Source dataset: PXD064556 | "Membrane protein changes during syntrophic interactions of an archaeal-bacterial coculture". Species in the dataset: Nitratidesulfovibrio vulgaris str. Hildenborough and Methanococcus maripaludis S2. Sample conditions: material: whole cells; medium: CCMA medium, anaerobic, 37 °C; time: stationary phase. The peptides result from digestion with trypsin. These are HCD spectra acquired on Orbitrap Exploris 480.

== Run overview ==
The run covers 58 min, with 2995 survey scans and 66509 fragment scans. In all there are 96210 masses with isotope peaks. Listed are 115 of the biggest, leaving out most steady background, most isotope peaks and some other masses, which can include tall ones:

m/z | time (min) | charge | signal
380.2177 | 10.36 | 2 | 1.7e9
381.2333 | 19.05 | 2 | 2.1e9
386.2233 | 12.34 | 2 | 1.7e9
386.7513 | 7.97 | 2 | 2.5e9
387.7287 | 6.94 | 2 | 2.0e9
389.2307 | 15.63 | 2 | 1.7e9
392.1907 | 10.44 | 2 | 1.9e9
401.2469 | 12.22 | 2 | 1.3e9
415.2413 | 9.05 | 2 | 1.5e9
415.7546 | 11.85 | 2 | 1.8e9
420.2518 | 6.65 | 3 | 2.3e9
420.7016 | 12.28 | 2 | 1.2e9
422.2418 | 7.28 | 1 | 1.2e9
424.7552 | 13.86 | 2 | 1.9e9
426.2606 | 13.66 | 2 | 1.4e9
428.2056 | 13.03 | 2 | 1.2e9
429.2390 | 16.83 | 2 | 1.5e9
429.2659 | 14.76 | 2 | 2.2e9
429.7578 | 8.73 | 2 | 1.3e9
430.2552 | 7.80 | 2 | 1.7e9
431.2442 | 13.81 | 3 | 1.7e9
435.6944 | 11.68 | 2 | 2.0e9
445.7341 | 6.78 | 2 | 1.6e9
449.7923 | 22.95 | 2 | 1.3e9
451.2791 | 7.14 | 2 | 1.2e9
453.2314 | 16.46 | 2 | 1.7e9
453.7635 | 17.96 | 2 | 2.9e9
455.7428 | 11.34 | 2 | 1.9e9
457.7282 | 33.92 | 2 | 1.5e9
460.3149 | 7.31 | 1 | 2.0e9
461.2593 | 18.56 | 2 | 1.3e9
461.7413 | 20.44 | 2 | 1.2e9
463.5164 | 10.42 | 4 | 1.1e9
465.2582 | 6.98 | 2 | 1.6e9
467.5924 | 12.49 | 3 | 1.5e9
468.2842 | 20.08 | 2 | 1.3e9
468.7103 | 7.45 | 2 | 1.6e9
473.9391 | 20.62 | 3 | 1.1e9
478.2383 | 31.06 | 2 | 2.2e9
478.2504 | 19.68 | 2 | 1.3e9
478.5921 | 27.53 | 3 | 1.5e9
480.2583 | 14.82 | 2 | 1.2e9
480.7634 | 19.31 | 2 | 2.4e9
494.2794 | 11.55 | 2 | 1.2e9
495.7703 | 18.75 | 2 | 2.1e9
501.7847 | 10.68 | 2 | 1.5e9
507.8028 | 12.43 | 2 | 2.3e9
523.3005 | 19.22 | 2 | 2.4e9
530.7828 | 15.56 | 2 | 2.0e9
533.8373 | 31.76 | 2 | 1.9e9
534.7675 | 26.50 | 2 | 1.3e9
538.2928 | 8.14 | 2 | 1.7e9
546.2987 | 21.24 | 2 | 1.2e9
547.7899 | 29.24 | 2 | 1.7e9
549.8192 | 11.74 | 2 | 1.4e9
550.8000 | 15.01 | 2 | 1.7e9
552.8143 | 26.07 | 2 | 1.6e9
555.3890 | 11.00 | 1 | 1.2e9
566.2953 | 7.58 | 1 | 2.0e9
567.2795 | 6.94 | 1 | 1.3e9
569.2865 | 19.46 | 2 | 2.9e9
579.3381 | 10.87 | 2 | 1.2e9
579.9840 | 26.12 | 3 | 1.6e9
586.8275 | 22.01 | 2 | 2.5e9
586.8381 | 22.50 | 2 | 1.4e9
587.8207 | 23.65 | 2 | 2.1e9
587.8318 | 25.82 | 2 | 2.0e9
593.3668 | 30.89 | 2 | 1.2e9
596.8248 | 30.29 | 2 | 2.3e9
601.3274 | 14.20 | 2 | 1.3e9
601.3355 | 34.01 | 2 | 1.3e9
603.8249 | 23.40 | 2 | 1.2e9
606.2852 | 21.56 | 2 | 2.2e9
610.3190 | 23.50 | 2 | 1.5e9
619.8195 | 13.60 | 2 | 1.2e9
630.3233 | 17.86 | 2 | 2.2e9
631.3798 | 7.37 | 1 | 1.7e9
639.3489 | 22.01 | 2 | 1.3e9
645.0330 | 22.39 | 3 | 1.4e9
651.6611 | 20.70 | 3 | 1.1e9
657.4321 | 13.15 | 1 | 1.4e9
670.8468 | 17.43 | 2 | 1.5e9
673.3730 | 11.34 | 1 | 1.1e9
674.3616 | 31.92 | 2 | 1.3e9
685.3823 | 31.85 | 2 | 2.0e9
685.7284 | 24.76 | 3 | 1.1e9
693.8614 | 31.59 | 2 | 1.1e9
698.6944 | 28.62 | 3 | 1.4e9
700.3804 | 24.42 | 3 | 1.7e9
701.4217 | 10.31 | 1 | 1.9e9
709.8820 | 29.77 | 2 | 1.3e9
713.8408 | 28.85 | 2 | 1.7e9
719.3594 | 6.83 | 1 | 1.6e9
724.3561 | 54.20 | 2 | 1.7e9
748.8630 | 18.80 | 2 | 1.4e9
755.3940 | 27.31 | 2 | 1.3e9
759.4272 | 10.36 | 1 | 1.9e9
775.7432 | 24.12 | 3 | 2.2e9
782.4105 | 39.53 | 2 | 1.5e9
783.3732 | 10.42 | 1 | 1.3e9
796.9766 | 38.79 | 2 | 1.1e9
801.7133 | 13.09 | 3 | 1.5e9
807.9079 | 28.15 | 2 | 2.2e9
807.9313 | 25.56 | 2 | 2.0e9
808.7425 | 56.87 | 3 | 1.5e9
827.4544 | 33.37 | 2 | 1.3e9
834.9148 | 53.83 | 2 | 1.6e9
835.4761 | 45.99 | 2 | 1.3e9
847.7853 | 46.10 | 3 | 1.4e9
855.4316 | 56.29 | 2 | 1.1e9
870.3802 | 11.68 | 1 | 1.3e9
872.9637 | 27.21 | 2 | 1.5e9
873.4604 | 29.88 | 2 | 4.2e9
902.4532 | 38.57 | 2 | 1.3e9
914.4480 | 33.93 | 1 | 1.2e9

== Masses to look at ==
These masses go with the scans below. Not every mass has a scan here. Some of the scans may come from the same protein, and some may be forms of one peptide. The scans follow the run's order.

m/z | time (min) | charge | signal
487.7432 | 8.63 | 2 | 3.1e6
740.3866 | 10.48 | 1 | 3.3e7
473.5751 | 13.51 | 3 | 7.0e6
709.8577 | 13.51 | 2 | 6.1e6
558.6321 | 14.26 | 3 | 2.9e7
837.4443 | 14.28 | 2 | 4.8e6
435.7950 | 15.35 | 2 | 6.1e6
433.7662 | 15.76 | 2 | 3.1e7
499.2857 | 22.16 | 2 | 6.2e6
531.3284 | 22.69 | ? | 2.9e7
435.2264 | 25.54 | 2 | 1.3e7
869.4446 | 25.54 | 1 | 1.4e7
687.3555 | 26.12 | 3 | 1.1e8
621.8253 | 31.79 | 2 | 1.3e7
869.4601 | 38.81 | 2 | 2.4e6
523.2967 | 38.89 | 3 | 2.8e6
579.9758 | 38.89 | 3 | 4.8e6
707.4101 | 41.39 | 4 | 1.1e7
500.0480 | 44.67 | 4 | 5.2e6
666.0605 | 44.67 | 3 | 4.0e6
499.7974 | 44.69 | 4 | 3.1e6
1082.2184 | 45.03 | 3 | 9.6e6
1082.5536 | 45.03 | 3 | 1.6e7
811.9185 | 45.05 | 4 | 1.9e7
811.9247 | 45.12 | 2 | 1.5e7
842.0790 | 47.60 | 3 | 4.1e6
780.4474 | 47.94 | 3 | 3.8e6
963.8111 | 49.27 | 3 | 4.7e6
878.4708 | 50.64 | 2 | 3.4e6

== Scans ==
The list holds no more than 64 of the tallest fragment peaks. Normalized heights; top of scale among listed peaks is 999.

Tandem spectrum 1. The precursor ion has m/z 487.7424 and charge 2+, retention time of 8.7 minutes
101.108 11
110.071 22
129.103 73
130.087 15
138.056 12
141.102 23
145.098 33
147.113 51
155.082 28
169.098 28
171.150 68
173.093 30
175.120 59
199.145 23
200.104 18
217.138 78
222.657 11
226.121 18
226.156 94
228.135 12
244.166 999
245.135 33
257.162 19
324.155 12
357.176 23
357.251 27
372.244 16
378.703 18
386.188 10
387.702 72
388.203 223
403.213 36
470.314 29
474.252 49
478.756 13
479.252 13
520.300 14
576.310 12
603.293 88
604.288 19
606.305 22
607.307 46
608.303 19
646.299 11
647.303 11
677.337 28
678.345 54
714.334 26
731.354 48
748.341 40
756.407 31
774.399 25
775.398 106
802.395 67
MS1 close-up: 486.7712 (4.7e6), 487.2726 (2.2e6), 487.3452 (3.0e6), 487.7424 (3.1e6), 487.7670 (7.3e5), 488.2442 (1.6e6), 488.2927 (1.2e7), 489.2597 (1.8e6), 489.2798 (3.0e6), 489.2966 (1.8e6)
ID: ATAQEAPMR
Estimated probability: 99%
Annotated peaks: 145.098: a2; 155.082: b2-H2O; 173.093: b2; 175.120: y1; 226.121: b3-H2O; 357.176: y6-H2O^2; 386.188: y3-NH3; 403.213: y3; 474.252: y4; 603.293: y5; 714.334: y6-NH3; 731.354: y6; 802.395: y7

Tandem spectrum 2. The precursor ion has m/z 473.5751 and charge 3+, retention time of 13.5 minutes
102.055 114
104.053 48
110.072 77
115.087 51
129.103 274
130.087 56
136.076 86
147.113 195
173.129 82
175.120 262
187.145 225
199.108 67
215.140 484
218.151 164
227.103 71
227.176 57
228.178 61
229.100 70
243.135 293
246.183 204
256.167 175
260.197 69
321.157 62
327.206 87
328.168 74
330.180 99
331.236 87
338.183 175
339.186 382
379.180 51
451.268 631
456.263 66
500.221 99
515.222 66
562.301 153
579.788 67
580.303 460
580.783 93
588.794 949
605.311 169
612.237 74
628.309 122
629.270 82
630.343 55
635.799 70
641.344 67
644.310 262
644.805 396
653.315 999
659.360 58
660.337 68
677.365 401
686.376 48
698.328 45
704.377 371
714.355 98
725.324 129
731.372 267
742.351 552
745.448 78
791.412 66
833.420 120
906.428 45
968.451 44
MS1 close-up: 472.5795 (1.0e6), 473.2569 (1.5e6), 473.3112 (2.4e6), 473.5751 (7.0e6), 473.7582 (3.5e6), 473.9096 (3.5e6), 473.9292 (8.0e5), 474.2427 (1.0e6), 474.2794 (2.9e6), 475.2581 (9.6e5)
ID: LENRDNPELYR
Estimated probability: 99%
Annotated peaks: 102.055: imm E; 136.076: imm Y; 175.120: y1; 199.108: int. PE-CO; 215.140: a2; 227.103: int. PE; 243.135: b2; 321.157: y2-NH3; 330.180: y5-H2O^2; 338.183: y2; 339.186: y5^2; 451.268: y3; 500.221: int. NRDN; 515.222: int. ENRD; 562.301: y4-H2O; 579.788: y9-H2O^2; 588.794: y9^2; 628.309: b5; 644.310: y10-H2O^2; 644.805: y10-NH3^2; 653.315: y10^2; 659.360: y5-H2O; 660.337: y5-NH3; 677.365: y5; 714.355: a6; 725.324: b6-NH3; 742.351: b6; 791.412: y6; 906.428: y7; 968.451: b8

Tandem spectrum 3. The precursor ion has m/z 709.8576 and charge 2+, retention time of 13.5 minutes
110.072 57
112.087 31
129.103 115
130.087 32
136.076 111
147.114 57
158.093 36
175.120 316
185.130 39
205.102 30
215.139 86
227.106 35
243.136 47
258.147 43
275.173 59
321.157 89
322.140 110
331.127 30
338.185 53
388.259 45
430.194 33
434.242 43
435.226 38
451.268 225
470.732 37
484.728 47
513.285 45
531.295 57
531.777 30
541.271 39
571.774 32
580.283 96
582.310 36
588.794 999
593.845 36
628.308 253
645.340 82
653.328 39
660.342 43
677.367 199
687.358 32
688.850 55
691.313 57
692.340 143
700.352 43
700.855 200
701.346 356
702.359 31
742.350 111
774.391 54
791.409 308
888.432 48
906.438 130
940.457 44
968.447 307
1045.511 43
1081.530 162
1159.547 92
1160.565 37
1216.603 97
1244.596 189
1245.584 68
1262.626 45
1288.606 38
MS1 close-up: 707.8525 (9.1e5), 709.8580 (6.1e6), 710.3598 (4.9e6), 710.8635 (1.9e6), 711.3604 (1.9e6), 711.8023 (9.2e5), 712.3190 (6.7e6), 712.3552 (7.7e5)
The same neutral mass as scan 2, at another charge and at about the same time. Shared peaks include that scan's b8, y1, y2, y3, y5, y6, y7 and y9^2.
ID: LENRDNPELYR
Estimated probability: 99%
Annotated peaks: 112.087: imm R-NH3; 136.076: imm Y; 158.093: y1-NH3; 175.120: y1; 215.139: a2; 227.106: int. PE; 243.136: b2; 321.157: y2-NH3; 338.185: y2; 434.242: y3-NH3; 451.268: y3; 484.728: b8^2; 513.285: b4; 531.777: y8^2; 541.271: b9^2; 580.283: y9-NH3^2; 588.794: y9^2; 628.308: b5; 660.342: y5-NH3; 677.367: y5; 700.855: prec-H2O^2; 701.346: prec-NH3^2; 742.350: b6; 774.391: y6-NH3; 791.409: y6; 888.432: y7-H2O; 906.438: y7; 940.457: a8; 968.447: b8; 1045.511: y8-NH3; 1081.530: b9; 1159.547: y9-NH3; 1216.603: a10; 1244.596: b10; 1288.606: y10-NH3

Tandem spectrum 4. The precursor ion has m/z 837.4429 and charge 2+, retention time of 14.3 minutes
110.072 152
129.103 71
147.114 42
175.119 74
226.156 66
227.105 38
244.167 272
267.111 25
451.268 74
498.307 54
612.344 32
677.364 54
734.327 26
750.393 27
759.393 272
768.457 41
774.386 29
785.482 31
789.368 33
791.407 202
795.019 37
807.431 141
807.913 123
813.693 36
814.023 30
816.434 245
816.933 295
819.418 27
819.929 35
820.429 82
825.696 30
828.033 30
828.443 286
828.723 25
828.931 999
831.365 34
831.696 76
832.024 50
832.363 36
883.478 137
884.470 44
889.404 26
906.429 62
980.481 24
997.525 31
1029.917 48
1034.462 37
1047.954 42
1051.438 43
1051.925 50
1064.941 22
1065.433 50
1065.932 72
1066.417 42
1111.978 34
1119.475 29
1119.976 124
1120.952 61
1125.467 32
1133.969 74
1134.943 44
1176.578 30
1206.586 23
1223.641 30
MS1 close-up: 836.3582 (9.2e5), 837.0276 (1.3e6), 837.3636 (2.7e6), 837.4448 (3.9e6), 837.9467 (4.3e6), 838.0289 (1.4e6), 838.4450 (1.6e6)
Relative to scan 2, this peptide measures about 255.17 Da heavier. The peaks in common include scan 2's y1, y3, y5, y6 and y7. Moved by the same mass: that scan's b2 to 498.307 (b4 here), b5 to 883.478 (b7 here), b6 to 997.525 (b8 here).
ID: VRLENRDNPELYR
Estimated probability: 99%
Annotated peaks: 175.119: y1; 227.105: int. PE; 451.268: y3; 498.307: b4; 612.344: b5; 677.364: y5; 750.393: b12^2; 768.457: b6; 774.386: y6-NH3; 791.407: y6; 828.443: prec-H2O^2; 828.931: prec-NH3^2; 883.478: b7; 889.404: y7-NH3; 906.429: y7; 997.525: b8; 1176.578: y9; 1206.586: b10-NH3

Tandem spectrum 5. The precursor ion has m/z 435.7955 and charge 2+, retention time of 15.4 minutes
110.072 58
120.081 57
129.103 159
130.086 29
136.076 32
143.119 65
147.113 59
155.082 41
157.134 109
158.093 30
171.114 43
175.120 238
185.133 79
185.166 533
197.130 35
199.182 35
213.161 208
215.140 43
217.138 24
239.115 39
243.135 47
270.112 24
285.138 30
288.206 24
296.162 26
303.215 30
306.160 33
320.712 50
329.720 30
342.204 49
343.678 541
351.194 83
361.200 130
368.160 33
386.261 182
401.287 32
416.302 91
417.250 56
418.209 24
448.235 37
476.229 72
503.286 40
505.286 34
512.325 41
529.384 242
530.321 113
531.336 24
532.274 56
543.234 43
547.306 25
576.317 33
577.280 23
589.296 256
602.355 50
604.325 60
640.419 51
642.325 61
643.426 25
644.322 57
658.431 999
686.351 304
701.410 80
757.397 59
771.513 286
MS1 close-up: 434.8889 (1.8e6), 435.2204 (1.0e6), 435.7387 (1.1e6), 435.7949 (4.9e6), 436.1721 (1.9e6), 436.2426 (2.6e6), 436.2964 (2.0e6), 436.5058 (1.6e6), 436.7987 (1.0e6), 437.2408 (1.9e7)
ID: VLEIIRK
Estimated probability: 99%
Annotated peaks: 129.103: y1-H2O; 130.086: y1-NH3; 147.113: y1; 185.166: a2; 213.161: b2; 215.140: int. LE-CO; 243.135: int. LE; 303.215: y2; 320.712: y5-H2O^2; 329.720: y5^2; 342.204: b3; 386.261: y6^2; 416.302: y3; 512.325: int. EIIR; 529.384: y4; 640.419: y5-H2O; 658.431: y5; 771.513: y6
Looks chimeric with: IAPGDLER (2+), giving 175.120: y1; 417.250: y3; 532.274: y4; 589.296: y5; 686.351: y6

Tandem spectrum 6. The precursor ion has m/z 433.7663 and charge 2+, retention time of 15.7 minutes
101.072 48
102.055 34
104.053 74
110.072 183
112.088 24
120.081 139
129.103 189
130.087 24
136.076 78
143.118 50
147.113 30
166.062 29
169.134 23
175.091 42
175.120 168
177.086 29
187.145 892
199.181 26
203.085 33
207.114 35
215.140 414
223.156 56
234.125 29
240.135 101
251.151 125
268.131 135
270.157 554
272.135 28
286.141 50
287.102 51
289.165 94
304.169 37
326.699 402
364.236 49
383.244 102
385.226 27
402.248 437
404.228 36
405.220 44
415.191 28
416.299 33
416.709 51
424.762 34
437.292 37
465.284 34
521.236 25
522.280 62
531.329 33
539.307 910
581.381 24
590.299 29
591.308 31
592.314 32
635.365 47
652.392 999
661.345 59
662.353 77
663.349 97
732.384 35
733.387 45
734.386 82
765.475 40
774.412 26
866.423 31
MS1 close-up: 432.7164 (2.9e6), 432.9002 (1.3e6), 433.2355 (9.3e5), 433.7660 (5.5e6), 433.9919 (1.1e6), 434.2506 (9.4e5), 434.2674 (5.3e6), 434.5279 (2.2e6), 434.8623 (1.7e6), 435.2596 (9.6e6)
ID: TLLHLNR
Estimated probability: 99%
Annotated peaks: 110.072: imm H; 112.088: imm R-NH3; 175.120: y1; 187.145: a2; 215.140: b2; 223.156: int. LH-CO; 251.151: int. LH; 270.157: y4^2; 272.135: y2-NH3; 289.165: y2; 326.699: y5^2; 364.236: int. LLH; 383.244: y6^2; 402.248: y3; 424.762: prec-H2O^2; 437.292: a4; 465.284: b4; 522.280: y4-NH3; 539.307: y4; 635.365: y5-NH3; 652.392: y5; 765.475: y6

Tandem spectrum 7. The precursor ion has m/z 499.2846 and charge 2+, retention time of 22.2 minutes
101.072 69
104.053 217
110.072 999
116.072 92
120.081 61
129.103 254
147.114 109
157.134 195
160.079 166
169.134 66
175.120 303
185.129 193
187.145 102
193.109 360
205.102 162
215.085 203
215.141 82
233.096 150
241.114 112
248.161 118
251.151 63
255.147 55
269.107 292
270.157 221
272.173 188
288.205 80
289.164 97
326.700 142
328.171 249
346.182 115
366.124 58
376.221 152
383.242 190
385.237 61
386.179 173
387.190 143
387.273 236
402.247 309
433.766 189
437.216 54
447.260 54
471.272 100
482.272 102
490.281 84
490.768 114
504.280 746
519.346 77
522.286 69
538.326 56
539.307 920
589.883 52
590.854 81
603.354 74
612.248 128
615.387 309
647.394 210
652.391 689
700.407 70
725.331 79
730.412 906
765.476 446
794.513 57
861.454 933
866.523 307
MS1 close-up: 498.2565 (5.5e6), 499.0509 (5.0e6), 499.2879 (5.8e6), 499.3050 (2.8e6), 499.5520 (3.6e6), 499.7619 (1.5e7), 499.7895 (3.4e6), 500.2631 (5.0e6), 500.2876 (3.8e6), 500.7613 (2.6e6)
Against scan 6, this peptide measures about 131.04 Da heavier. Shared peaks include that scan's y2, y3, y4, y4^2, y5, y5^2, y6 and y6^2. Moved by the same mass: that scan's b2 to 346.182 (b3 here).
ID: MTLLHLNR
Estimated probability: 99%
Annotated peaks: 104.053: imm M; 110.072: imm H; 175.120: y1; 187.145: int. TL-CO; 205.102: a2; 215.085: b2-H2O; 215.141: int. TL; 233.096: b2; 251.151: int. LH; 270.157: y4^2; 289.164: y2; 326.700: y5^2; 328.171: b3-H2O; 346.182: b3; 383.242: y6^2; 402.247: y3; 433.766: y7^2; 490.281: prec-H2O^2; 490.768: prec-NH3^2; 539.307: y4; 652.391: y5; 765.476: y6; 866.523: y7
Looks chimeric with: HMDLDLVR (2+), giving 269.107: b2; 387.273: y3; 612.248: b5; 615.387: y5; 725.331: b6; 730.412: y6; 861.454: y7

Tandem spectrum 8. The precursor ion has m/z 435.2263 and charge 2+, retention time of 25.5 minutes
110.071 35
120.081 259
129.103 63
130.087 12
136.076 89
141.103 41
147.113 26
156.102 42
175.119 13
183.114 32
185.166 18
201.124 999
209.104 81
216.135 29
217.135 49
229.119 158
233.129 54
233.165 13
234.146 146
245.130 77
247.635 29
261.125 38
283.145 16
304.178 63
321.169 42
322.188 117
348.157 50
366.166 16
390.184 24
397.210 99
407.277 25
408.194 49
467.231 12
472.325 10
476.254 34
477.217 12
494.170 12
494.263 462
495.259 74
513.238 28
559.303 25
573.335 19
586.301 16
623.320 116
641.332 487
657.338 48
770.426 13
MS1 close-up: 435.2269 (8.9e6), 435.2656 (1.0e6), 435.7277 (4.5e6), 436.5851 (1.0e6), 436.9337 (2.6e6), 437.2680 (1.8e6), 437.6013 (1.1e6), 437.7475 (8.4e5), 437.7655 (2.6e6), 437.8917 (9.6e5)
ID: DIFPYSK
Estimated probability: 99%
Annotated peaks: 120.081: imm F; 129.103: y1-H2O; 130.087: y1-NH3; 136.076: imm Y; 147.113: y1; 201.124: a2; 216.135: y2-H2O; 217.135: int. FP-CO; 229.119: b2; 233.129: int. PY-CO; 234.146: y2; 245.130: int. FP; 247.635: y4^2; 261.125: int. PY; 321.169: y5^2; 348.157: int. PYS; 397.210: y3; 408.194: int. FPY; 476.254: y4-H2O; 494.263: y4; 623.320: y5-H2O; 641.332: y5

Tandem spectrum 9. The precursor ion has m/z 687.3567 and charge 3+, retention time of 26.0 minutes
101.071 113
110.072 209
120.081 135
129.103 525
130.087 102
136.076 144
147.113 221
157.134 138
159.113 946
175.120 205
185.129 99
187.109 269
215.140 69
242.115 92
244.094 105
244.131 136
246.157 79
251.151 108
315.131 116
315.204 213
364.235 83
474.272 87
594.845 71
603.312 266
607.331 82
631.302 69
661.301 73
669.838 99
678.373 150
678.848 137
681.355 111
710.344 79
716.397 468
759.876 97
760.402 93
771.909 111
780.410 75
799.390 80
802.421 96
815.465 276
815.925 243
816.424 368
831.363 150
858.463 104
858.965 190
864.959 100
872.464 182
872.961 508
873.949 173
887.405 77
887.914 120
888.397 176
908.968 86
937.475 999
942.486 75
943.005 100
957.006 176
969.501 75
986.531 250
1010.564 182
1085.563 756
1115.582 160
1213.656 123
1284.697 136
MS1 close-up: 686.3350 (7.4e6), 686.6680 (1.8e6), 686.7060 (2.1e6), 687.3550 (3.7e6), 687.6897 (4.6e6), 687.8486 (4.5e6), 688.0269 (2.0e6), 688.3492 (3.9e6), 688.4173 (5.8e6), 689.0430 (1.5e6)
ID: SVGADAQFAKPDLQQLSER
Estimated probability: 99%
Annotated peaks: 101.071: imm Q; 120.081: imm F; 159.113: a2; 175.120: y1; 187.109: b2; 244.094: int. GAD; 244.131: b3; 315.131: int. DAQ; 607.331: y10^2; 681.355: prec-H2O^3; 716.397: y12^2; 760.402: y6; 771.909: y13-NH3^2; 780.410: y13^2; 815.925: y14^2; 816.424: y14^2 iso1; 908.968: y16^2; 937.475: y17^2; 1085.563: y9; 1213.656: y10; 1284.697: y11

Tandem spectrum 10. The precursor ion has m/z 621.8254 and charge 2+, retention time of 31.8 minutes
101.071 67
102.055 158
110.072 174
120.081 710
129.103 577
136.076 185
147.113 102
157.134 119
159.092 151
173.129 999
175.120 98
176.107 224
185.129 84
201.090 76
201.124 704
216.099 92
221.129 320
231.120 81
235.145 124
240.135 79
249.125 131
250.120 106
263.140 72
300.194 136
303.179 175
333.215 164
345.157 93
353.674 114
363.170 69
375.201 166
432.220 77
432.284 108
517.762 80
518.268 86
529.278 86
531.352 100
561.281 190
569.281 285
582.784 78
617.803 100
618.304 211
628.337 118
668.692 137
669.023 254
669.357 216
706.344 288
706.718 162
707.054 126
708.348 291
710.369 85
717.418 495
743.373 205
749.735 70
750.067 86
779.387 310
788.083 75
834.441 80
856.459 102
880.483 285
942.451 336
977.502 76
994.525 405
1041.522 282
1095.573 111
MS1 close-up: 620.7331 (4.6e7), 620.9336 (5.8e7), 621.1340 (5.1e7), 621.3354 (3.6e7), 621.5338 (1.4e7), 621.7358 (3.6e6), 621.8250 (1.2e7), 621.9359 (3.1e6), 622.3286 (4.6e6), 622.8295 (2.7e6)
ID: TVVYAFWNNK at M+1
Estimated probability: 90%
Close rivals: ISWIDVEAPGR, probability 5%
Another sequence also explains some of the peaks.
Annotated peaks (top candidate): 120.081: imm F; 129.103: y1-H2O; 136.076: imm Y; 147.113: y1; 159.092: imm W; 173.129: a2; 201.124: b2; 300.194: b3; 375.201: y3; 561.281: y4; 708.348: y5; 779.387: y6; 942.451: y7; 1041.522: y8
Looks chimeric with: IAKEEGLNEISDRLLAIAEAEKHHEQR (5+), giving 175.120: y1; 185.129: b2; 303.179: y2; 432.220: y3; 569.281: y4; 628.337: b6; 706.344: y5; 834.441: y6

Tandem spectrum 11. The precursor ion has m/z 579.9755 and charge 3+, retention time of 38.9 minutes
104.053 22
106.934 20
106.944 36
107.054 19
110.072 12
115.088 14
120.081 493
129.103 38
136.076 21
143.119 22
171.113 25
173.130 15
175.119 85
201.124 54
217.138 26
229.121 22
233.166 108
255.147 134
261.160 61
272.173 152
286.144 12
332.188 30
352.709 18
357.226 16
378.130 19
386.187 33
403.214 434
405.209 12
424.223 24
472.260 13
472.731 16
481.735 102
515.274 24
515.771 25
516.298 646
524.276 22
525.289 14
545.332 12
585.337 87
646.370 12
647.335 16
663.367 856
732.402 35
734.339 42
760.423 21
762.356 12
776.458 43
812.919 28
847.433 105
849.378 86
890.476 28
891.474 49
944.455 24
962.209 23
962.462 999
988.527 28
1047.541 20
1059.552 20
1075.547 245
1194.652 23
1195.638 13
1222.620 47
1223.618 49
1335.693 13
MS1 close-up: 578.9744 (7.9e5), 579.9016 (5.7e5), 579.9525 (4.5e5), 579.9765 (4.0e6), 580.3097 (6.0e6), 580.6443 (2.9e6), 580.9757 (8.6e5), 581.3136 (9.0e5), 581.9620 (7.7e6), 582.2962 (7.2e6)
ID: ISRVEFDDIFLMPR
Estimated probability: 99%
Annotated peaks: 104.053: imm M; 120.081: imm F; 173.130: a2; 175.119: y1; 201.124: b2; 229.121: int. VE; 233.166: int. IF-CO; 255.147: y2-NH3; 261.160: int. IF; 272.173: y2; 332.188: y5^2; 357.226: b3; 378.130: int. FDD; 386.187: y3-NH3; 403.214: y3; 424.223: b7^2; 472.731: b8-H2O^2; 481.735: b8^2; 516.298: y4; 585.337: b5; 663.367: y5; 732.402: b6; 776.458: y6; 812.919: y13^2; 847.433: b7; 891.474: y7; 944.455: b8-H2O; 962.462: b8; 1075.547: b9; 1222.620: b10; 1223.618: b10 iso1; 1335.693: b11

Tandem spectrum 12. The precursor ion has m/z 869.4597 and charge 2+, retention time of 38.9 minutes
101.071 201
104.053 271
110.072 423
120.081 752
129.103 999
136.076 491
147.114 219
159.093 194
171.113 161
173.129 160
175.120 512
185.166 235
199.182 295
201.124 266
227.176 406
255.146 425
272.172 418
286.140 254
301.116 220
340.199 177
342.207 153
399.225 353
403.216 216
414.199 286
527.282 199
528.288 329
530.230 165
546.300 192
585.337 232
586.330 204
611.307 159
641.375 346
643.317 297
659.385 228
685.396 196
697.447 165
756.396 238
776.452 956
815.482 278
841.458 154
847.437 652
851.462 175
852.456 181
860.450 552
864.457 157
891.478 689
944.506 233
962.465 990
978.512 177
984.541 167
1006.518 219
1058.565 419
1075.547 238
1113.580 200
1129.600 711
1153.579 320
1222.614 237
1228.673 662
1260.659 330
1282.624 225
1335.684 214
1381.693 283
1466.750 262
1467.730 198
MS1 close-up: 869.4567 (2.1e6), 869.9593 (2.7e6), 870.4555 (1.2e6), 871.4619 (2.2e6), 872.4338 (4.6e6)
Same neutral mass as scan 11, in a different charge state and at about the same time. Shared peaks include scan 11's b9, b10, b11, y1, y2, y3, y6 and y7.
ID: ISRVEFDDIFLMPR
Estimated probability: 99%
Annotated peaks: 104.053: imm M; 120.081: imm F; 173.129: a2; 175.120: y1; 201.124: b2; 255.146: y2-NH3; 272.172: y2; 340.199: b3-NH3; 403.216: y3; 585.337: b5; 776.452: y6; 847.437: b7; 860.450: prec-H2O^2; 891.478: y7; 962.465: b8; 1006.518: y8; 1075.547: b9; 1153.579: y9; 1222.614: b10; 1282.624: y10; 1335.684: b11; 1381.693: y11; 1466.750: b12

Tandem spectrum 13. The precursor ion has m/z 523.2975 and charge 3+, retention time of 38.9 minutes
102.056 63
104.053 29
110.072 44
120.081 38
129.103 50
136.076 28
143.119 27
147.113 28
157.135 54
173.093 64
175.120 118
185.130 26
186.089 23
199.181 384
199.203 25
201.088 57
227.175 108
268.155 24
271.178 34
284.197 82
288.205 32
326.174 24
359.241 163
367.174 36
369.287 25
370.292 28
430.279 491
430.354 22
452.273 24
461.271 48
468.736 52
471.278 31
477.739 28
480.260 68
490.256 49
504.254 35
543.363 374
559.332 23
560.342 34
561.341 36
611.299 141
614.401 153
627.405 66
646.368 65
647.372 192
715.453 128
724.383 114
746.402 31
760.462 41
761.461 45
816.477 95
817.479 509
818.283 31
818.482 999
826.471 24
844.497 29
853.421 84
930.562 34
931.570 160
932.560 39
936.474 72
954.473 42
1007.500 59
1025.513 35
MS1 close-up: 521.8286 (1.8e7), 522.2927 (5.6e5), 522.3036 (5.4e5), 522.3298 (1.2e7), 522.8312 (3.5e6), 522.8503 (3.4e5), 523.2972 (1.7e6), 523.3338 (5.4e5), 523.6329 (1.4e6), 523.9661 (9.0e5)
ID: GATHLMLETALAALR
Estimated probability: 99%
Annotated peaks: 102.056: imm E; 104.053: imm M; 110.072: imm H; 175.120: y1; 271.178: y2-NH3; 288.205: y2; 359.241: y3; 367.174: b4; 430.279: y4; 468.736: b9-H2O^2; 477.739: b9^2; 480.260: b5; 504.254: b10-H2O^2; 543.363: y5; 611.299: b6; 614.401: y6; 715.453: y7; 724.383: b7; 844.497: y8; 853.421: b8; 954.473: b9; 1007.500: b10-H2O; 1025.513: b10

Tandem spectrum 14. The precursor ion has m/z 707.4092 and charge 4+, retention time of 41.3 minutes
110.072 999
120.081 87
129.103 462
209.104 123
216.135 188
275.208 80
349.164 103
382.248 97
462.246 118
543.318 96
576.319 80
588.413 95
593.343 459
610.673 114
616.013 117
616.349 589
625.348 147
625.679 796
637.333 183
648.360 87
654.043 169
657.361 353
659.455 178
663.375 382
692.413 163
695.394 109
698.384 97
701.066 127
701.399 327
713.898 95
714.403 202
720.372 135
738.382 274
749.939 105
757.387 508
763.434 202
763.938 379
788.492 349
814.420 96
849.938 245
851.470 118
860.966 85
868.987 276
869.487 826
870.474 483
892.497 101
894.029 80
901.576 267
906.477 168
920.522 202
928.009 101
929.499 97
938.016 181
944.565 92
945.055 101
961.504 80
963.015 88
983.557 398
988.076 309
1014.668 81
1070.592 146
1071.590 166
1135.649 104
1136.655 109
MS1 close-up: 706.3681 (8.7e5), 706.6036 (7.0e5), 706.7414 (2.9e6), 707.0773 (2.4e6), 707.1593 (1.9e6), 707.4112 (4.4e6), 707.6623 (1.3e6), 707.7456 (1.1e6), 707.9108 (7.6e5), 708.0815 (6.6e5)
ID: HAVTIDTLSTTTEKEALLLEASLIKK at M+1
Estimated probability: 99%
Annotated peaks: 110.072: imm H; 129.103: y1-H2O; 209.104: b2; 275.208: y2; 588.413: y5; 637.333: b6; 659.455: y6; 720.372: b7-H2O; 738.382: b7; 788.492: y7; 814.420: b15^2; 849.938: b16^2; 851.470: b8; 894.029: y16^2; 901.576: y8; 906.477: b17^2; 944.565: y17^2; 963.015: b18^2; 988.076: y18^2; 1014.668: y9

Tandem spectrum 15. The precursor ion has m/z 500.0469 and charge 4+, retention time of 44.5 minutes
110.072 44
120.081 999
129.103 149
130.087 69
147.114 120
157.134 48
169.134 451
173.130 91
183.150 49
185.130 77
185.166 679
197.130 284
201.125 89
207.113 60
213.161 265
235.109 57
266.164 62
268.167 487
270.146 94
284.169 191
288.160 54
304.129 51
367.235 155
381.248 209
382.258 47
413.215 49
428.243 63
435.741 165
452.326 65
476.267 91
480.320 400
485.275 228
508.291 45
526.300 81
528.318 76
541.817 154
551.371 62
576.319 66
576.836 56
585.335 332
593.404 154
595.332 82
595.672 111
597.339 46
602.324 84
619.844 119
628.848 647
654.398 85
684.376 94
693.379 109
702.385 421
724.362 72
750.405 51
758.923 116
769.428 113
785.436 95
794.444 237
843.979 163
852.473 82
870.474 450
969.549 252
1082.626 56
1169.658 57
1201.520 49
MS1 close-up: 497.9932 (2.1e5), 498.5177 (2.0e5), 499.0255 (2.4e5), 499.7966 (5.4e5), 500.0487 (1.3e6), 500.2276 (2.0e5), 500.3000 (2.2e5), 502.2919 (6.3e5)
ID: VLPVALFSSLVTDKLEHK at M+1
Estimated probability: 99%
Annotated peaks: 110.072: imm H; 120.081: imm F; 129.103: y1-H2O; 130.087: y1-NH3; 147.114: y1; 157.134: int. AL-CO; 169.134: int. PV-CO; 173.130: int. SL-CO; 185.130: int. AL; 185.166: a2; 197.130: int. PV; 201.125: int. SL; 207.113: y3^2; 213.161: b2; 235.109: int. FS; 266.164: y2-H2O; 268.167: int. PVA; 284.169: y2; 413.215: y3; 435.741: y7^2; 452.326: a5; 476.267: y8-H2O^2; 480.320: b5; 485.275: y8^2; 508.291: y4-H2O; 526.300: y4; 528.318: int. PVALF; 541.817: y9^2; 576.319: y10-H2O^2; 585.335: y10^2; 593.404: b6; 595.332: y16^3; 595.672: y16^3 iso1; 619.844: y11-H2O^2; 628.848: y11^2; 654.398: y5; 693.379: y12-H2O^2; 702.385: y12^2; 750.405: y13-NH3^2; 758.923: y13^2; 769.428: y6; 785.436: y14-H2O^2; 794.444: y14^2; 843.979: y15^2; 852.473: y7-H2O; 870.474: y7; 969.549: y8; 1082.626: y9; 1169.658: y10

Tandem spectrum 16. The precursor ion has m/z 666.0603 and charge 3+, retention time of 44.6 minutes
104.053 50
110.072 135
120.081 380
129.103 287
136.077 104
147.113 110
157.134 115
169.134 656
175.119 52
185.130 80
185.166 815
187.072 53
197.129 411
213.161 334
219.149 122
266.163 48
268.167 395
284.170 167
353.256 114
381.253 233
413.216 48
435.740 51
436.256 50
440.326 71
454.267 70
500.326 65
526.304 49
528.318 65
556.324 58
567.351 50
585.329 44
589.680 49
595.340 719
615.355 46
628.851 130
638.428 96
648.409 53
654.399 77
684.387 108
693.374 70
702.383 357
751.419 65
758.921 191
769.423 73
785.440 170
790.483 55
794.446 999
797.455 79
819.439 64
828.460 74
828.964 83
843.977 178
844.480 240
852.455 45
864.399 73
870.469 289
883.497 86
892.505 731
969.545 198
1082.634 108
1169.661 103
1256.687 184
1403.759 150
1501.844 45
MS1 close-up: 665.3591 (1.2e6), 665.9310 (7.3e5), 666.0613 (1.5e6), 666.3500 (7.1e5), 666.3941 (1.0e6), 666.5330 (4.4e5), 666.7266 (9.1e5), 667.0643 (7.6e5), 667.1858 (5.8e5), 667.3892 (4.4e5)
ID: VLPVALFSSLVTDKLEHK
Estimated probability: 99%
Annotated peaks: 110.072: imm H; 120.081: imm F; 129.103: y1-H2O; 147.113: y1; 157.134: int. AL-CO; 169.134: int. PV-CO; 185.130: int. AL; 185.166: a2; 197.129: int. PV; 213.161: b2; 266.163: y2-H2O; 268.167: int. PVA; 284.170: y2; 381.253: int. LPVA; 413.216: y3; 435.740: y7^2; 526.304: y4; 528.318: int. PVALF; 585.329: y10^2; 595.340: y16^3; 615.355: int. PVALFS; 628.851: y11^2; 654.399: y5; 693.374: y12-H2O^2; 702.383: y12^2; 751.419: y6-H2O; 758.921: y13^2; 769.423: y6; 785.440: y14-H2O^2; 794.446: y14^2; 843.977: y15^2; 844.480: y15^2 iso1; 852.455: y7-H2O; 870.469: y7; 883.497: y16-H2O^2; 892.505: y16^2; 969.545: y8; 1082.634: y9; 1169.661: y10; 1256.687: y11; 1403.759: y12

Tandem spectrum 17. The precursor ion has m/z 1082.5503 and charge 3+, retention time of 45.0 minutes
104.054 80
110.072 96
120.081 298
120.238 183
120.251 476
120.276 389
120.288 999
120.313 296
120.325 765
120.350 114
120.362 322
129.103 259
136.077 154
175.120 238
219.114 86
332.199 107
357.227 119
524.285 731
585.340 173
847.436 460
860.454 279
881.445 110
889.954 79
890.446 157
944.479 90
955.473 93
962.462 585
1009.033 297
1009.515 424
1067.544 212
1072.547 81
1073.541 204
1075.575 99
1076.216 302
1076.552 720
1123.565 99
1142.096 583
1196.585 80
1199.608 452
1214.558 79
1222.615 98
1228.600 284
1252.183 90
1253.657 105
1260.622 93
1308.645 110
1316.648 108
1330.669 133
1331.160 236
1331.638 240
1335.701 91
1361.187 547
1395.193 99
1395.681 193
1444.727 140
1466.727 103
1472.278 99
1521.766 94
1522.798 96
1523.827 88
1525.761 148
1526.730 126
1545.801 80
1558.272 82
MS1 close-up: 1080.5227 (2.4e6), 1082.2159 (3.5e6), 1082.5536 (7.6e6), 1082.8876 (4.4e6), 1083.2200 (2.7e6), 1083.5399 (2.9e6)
ID: ISRVEFDDIFLMPRPAEPMFITDTTFR at M+1
Estimated probability: 99%
Annotated peaks: 104.054: imm M; 120.081: imm F; 175.120: y1; 357.227: b3; 524.285: y4; 585.340: b5; 847.436: b7; 860.454: b14^2; 881.445: y15-NH3^2; 889.954: y15^2; 955.473: y16^2; 962.462: b8; 1009.033: b17^2; 1076.216: prec-H2O^3; 1076.552: prec-NH3^3; 1142.096: y19^2; 1196.585: b20^2; 1199.608: y20^2; 1222.615: b10; 1228.600: y10; 1330.669: y22^2; 1331.160: y22^2 iso1; 1335.701: b11; 1361.187: b23^2; 1395.193: y23^2; 1444.727: y24^2; 1466.727: b12; 1525.761: y13; 1545.801: b13-H2O

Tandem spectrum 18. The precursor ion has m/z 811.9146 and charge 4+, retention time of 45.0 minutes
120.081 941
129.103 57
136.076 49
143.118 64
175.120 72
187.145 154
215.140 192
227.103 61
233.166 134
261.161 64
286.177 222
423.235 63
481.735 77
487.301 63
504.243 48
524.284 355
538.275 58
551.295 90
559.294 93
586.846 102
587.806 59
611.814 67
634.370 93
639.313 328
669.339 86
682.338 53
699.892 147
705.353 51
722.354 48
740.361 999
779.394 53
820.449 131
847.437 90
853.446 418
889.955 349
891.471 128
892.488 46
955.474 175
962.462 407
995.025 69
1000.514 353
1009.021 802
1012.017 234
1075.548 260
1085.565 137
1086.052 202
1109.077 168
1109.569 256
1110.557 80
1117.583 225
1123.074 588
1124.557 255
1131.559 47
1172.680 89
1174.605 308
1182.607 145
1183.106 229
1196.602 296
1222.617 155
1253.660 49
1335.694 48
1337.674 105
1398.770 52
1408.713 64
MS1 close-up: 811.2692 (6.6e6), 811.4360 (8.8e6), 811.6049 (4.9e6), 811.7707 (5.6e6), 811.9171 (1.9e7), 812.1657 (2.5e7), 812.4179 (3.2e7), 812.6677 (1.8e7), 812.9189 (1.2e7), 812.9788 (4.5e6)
Against scan 12, this peptide measures about 1506.72 Da heavier. Shared peaks include scan 12's b7, b8, b9, b10, b11 and y1.
ID: ISRVEFDDIFLMPRPAEPMFITDTTFR
Estimated probability: 99%
Annotated peaks: 120.081: imm F; 175.120: y1; 227.103: int. EP; 233.166: int. IF-CO; 261.161: int. IF; 423.235: y3; 481.735: b8^2; 524.284: y4; 538.275: b9^2; 551.295: int. PRPAE; 611.814: b10^2; 639.313: y5; 722.354: y6-H2O; 740.361: y6; 847.437: b7; 853.446: y7; 889.955: y15^2; 955.474: y16^2; 962.462: b8; 1000.514: y8; 1009.021: b17^2; 1012.017: y17^2; 1075.548: b9; 1123.074: b19^2; 1131.559: y9; 1196.602: b20^2; 1222.617: b10; 1335.694: b11
Looks chimeric with: TLAYGPEAWFGAALR (2+), giving 215.140: b2; 286.177: b3; 487.301: y5; 634.370: y6; 820.449: y7; 1117.583: y10; 1174.605: y11; 1337.674: y12; 1408.713: y13

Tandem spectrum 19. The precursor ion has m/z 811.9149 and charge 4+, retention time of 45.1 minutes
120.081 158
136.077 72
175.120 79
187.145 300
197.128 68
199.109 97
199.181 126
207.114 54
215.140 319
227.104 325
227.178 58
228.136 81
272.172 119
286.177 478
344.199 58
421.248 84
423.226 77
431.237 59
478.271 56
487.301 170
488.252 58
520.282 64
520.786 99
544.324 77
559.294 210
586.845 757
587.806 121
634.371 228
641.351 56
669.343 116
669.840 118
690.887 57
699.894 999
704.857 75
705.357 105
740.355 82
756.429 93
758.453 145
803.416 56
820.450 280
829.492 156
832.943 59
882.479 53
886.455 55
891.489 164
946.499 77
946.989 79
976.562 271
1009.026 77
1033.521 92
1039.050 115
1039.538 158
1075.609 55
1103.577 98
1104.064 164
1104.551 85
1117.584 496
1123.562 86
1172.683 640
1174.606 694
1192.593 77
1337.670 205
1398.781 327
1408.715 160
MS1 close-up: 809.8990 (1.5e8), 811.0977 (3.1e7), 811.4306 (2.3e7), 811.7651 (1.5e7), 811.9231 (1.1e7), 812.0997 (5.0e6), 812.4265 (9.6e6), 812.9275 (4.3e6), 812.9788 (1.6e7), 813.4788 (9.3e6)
The same precursor as scan 18 and at about the same time. The peaks in common include that scan's b17^2, y1 and y6.
ID: ISRVEFDDIFLMPRPAEPMFITDTTFR
Estimated probability: 60%
Annotated peaks: 120.081: imm F; 175.120: y1; 705.357: b18^3; 740.355: y6; 1009.026: b17^2
Looks chimeric with: TLAYGPEAWFGAALR (2+), giving 215.140: b2; 286.177: b3; 487.301: y5; 634.371: y6; 820.450: y7; 891.489: y8; 1117.584: y10; 1174.606: y11; 1337.670: y12

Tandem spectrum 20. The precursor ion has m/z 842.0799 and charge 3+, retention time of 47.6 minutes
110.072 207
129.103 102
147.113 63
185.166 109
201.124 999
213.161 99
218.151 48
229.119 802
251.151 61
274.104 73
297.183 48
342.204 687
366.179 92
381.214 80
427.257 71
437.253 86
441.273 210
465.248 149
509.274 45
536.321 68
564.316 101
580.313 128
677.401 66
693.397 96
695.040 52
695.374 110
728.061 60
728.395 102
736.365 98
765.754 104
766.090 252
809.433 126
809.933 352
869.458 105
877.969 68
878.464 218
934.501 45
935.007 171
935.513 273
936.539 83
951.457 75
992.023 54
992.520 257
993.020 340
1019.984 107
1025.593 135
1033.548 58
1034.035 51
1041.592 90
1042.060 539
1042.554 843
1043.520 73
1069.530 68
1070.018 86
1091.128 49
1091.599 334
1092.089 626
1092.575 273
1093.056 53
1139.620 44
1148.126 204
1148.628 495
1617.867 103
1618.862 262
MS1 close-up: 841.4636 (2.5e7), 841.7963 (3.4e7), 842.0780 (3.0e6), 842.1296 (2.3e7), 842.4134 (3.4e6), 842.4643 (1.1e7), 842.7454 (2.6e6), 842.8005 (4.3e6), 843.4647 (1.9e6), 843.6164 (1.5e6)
ID: SGELVDALRTEMEAASQGLDFER
Estimated probability: 90%
Annotated peaks: 274.104: b3; 736.365: y6; 951.457: y8; 1019.984: y18^2; 1042.554: b10
Looks chimeric with: DILVVDLHPVEDEINKLAQYAK (3+), giving 147.113: y1; 218.151: y2; 229.119: b2; 342.204: b3; 381.214: y3; 441.273: b4; 509.274: y4; 580.313: y5; 693.397: y6

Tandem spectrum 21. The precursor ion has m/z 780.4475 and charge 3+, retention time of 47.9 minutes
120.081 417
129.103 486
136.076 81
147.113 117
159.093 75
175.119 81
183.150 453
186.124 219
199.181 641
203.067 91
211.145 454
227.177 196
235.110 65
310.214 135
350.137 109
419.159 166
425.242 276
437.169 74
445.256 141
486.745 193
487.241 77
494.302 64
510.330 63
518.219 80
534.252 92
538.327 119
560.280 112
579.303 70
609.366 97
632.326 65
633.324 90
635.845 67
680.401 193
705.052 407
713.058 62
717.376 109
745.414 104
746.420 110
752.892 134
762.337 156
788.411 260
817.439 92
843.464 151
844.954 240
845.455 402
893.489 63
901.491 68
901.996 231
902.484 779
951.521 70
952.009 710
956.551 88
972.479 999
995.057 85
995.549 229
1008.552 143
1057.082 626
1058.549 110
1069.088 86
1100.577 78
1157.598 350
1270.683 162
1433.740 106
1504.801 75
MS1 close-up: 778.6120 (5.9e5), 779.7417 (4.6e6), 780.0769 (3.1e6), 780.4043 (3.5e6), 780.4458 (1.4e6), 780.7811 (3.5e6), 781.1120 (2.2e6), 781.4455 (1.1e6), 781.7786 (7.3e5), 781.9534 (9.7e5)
ID: IIPLVDLAAYLGKPLSDDAAQR
Estimated probability: 90%
Annotated peaks: 136.076: imm Y; 175.119: y1; 183.150: int. IP-CO; 186.124: int. GK; 199.181: a2; 211.145: int. IP; 227.177: b2; 235.110: int. AY; 310.214: int. PLV; 425.242: int. PLVD; 445.256: y4; 486.745: y9^2; 538.327: int. PLVDL; 560.280: y5; 579.303: y11^2; 609.366: int. PLVDLA; 635.845: y12^2; 705.052: y20^3; 717.376: y13^2; 752.892: y14^2; 762.337: y7; 788.411: y15^2; 844.954: y16^2; 845.455: y16^2 iso1; 902.484: y17^2; 952.009: y18^2; 972.479: y9; 1008.552: y19^2; 1057.082: y20^2; 1100.577: y10; 1157.598: y11; 1270.683: y12; 1433.740: y13; 1504.801: y14
Looks chimeric with: SDFSVIGTWKDDIKIDAEAVK (3+), giving 147.113: y1; 203.067: b2; 350.137: b3; 437.169: b4; 632.326: y6; 745.414: y7

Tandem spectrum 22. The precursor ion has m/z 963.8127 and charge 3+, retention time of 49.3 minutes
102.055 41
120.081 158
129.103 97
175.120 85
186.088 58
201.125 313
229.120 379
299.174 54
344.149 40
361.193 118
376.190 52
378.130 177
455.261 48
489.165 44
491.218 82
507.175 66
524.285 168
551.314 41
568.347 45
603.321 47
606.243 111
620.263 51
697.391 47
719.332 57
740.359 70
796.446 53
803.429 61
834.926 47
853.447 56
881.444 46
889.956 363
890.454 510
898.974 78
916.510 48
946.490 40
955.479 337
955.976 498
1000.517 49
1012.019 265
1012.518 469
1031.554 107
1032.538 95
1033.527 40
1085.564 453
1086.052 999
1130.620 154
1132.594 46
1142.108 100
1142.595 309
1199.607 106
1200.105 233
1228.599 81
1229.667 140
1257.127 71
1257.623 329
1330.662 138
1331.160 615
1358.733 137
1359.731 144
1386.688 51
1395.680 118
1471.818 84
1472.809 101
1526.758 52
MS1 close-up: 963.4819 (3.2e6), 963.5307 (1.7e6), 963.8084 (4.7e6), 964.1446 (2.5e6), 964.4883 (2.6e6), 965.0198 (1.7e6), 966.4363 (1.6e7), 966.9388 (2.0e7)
ID: VEFDDIFLMPRPAEPMFITDTTFR at M+1
Estimated probability: 99%
Annotated peaks: 102.055: imm E; 120.081: imm F; 175.120: y1; 201.125: a2; 229.120: b2; 344.149: int. DDI; 376.190: b3; 378.130: int. FDD; 491.218: b4; 507.175: int. EFDD; 524.285: y4; 606.243: b5; 719.332: b6; 740.359: y6; 853.447: y7; 881.444: y15-NH3^2; 889.956: y15^2; 890.454: y15^2 iso1; 955.479: y16^2; 955.976: y16^2 iso1; 1000.517: y8; 1012.019: y17^2; 1012.518: y17^2 iso1; 1085.564: y18^2; 1142.108: y19^2; 1199.607: y20^2; 1200.105: y20^2 iso1; 1228.599: y10; 1257.127: y21^2; 1257.623: y21^2 iso1; 1330.662: y22^2; 1331.160: y22^2 iso1; 1386.688: y23-NH3^2

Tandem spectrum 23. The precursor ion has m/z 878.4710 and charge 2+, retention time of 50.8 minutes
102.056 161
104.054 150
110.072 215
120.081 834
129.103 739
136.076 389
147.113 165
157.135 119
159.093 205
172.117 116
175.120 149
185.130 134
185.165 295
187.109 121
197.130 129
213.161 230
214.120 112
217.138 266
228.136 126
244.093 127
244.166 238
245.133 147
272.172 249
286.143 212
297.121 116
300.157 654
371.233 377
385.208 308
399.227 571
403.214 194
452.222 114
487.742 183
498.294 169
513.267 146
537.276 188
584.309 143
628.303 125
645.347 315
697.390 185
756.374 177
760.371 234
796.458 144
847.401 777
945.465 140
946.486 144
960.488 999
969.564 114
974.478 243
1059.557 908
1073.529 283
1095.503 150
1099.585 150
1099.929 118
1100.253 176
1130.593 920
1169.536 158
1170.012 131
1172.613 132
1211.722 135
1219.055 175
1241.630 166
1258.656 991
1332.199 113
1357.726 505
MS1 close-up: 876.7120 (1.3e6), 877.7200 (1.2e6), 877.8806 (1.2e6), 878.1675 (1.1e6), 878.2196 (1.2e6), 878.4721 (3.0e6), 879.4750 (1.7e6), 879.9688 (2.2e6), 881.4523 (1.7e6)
ID: IADVVQAVISDIEMPR
Estimated probability: 99%
Annotated peaks: 102.056: imm E; 104.054: imm M; 157.135: a2; 175.120: y1; 185.130: b2; 185.165: int. VI-CO; 213.161: int. VI; 228.136: int. VQ; 272.172: y2; 286.143: int. ADV; 300.157: b3; 371.233: a4; 385.208: int. ADVV; 399.227: b4; 403.214: y3; 498.294: b5; 645.347: y5; 697.390: b7; 760.371: y6; 796.458: b8; 847.401: y7; 960.488: y8; 1059.557: y9; 1130.593: y10; 1241.630: y11-NH3; 1258.656: y11; 1357.726: y12

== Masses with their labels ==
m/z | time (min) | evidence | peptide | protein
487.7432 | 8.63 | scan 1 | ATAQEAPMR | cheV-2
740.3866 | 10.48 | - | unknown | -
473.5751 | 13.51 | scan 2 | LENRDNPELYR | HMGL-like domain protein (Q72F17)
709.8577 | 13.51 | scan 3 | LENRDNPELYR | HMGL-like domain protein (Q72F17)
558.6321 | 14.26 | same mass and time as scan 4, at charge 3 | VRLENRDNPELYR | HMGL-like domain protein (Q72F17)
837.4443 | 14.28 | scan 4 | VRLENRDNPELYR | HMGL-like domain protein (Q72F17)
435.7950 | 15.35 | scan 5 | VLEIIRK | cheV-2
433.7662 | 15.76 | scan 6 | TLLHLNR | HMGL-like domain protein (Q72F17)
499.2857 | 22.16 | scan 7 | MTLLHLNR | HMGL-like domain protein (Q72F17)
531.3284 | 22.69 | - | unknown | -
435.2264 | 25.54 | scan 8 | DIFPYSK | HMGL-like domain protein (Q72F17)
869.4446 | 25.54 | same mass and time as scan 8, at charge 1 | DIFPYSK | HMGL-like domain protein (Q72F17)
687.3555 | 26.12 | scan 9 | SVGADAQFAKPDLQQLSER | cheV-2
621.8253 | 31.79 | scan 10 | TVVYAFWNNK at M+1 | ATPase domain protein (Q72D22)
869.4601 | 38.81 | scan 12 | ISRVEFDDIFLMPR | HMGL-like domain protein (Q72F17)
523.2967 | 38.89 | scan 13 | GATHLMLETALAALR | uvrC
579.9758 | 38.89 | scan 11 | ISRVEFDDIFLMPR | HMGL-like domain protein (Q72F17)
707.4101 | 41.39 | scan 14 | HAVTIDTLSTTTEKEALLLEASLIKK at M+1 | uvrC
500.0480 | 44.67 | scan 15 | VLPVALFSSLVTDKLEHK at M+1 | cheV-2
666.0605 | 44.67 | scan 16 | VLPVALFSSLVTDKLEHK | cheV-2
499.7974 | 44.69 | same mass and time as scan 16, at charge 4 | VLPVALFSSLVTDKLEHK | cheV-2
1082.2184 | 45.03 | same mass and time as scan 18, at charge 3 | ISRVEFDDIFLMPRPAEPMFITDTTFR | HMGL-like domain protein (Q72F17)
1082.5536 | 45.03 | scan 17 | ISRVEFDDIFLMPRPAEPMFITDTTFR at M+1 | HMGL-like domain protein (Q72F17)
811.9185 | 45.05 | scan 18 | ISRVEFDDIFLMPRPAEPMFITDTTFR | HMGL-like domain protein (Q72F17)
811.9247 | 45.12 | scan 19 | ISRVEFDDIFLMPRPAEPMFITDTTFR (uncertain) | HMGL-like domain protein (Q72F17), if the peptide is right
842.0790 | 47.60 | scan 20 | SGELVDALRTEMEAASQGLDFER | uvrC
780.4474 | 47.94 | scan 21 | IIPLVDLAAYLGKPLSDDAAQR | cheV-2
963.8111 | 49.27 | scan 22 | VEFDDIFLMPRPAEPMFITDTTFR at M+1 | HMGL-like domain protein (Q72F17)
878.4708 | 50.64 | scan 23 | IADVVQAVISDIEMPR | cheV-2

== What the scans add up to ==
- Scans 1, 5, 9, 15, 16, 21 and 23: 6 peptides of Chemotaxis protein CheV (cheV-2, Q72EC6, Nitratidesulfovibrio vulgaris). These scans cover residues 38-44, 69-90, 171-179, 235-250, 268-285 and 288-306 of its 316 residues.
- Scans 2, 3, 4, 6, 7, 8, 11, 12, 17, 18 and 22: 8 peptides of HMGL-like domain protein (DVU_0398, Q72F17, Nitratidesulfovibrio vulgaris). These scans cover residues 1-8 and 13-59 of its 608 residues. Scan 19 may belong here too.
- Scans 13, 14 and 20: 3 peptides of UvrABC system protein C (uvrC, Q72DX8, Nitratidesulfovibrio vulgaris). These scans cover residues 58-83, 199-221 and 385-399 of its 688 residues.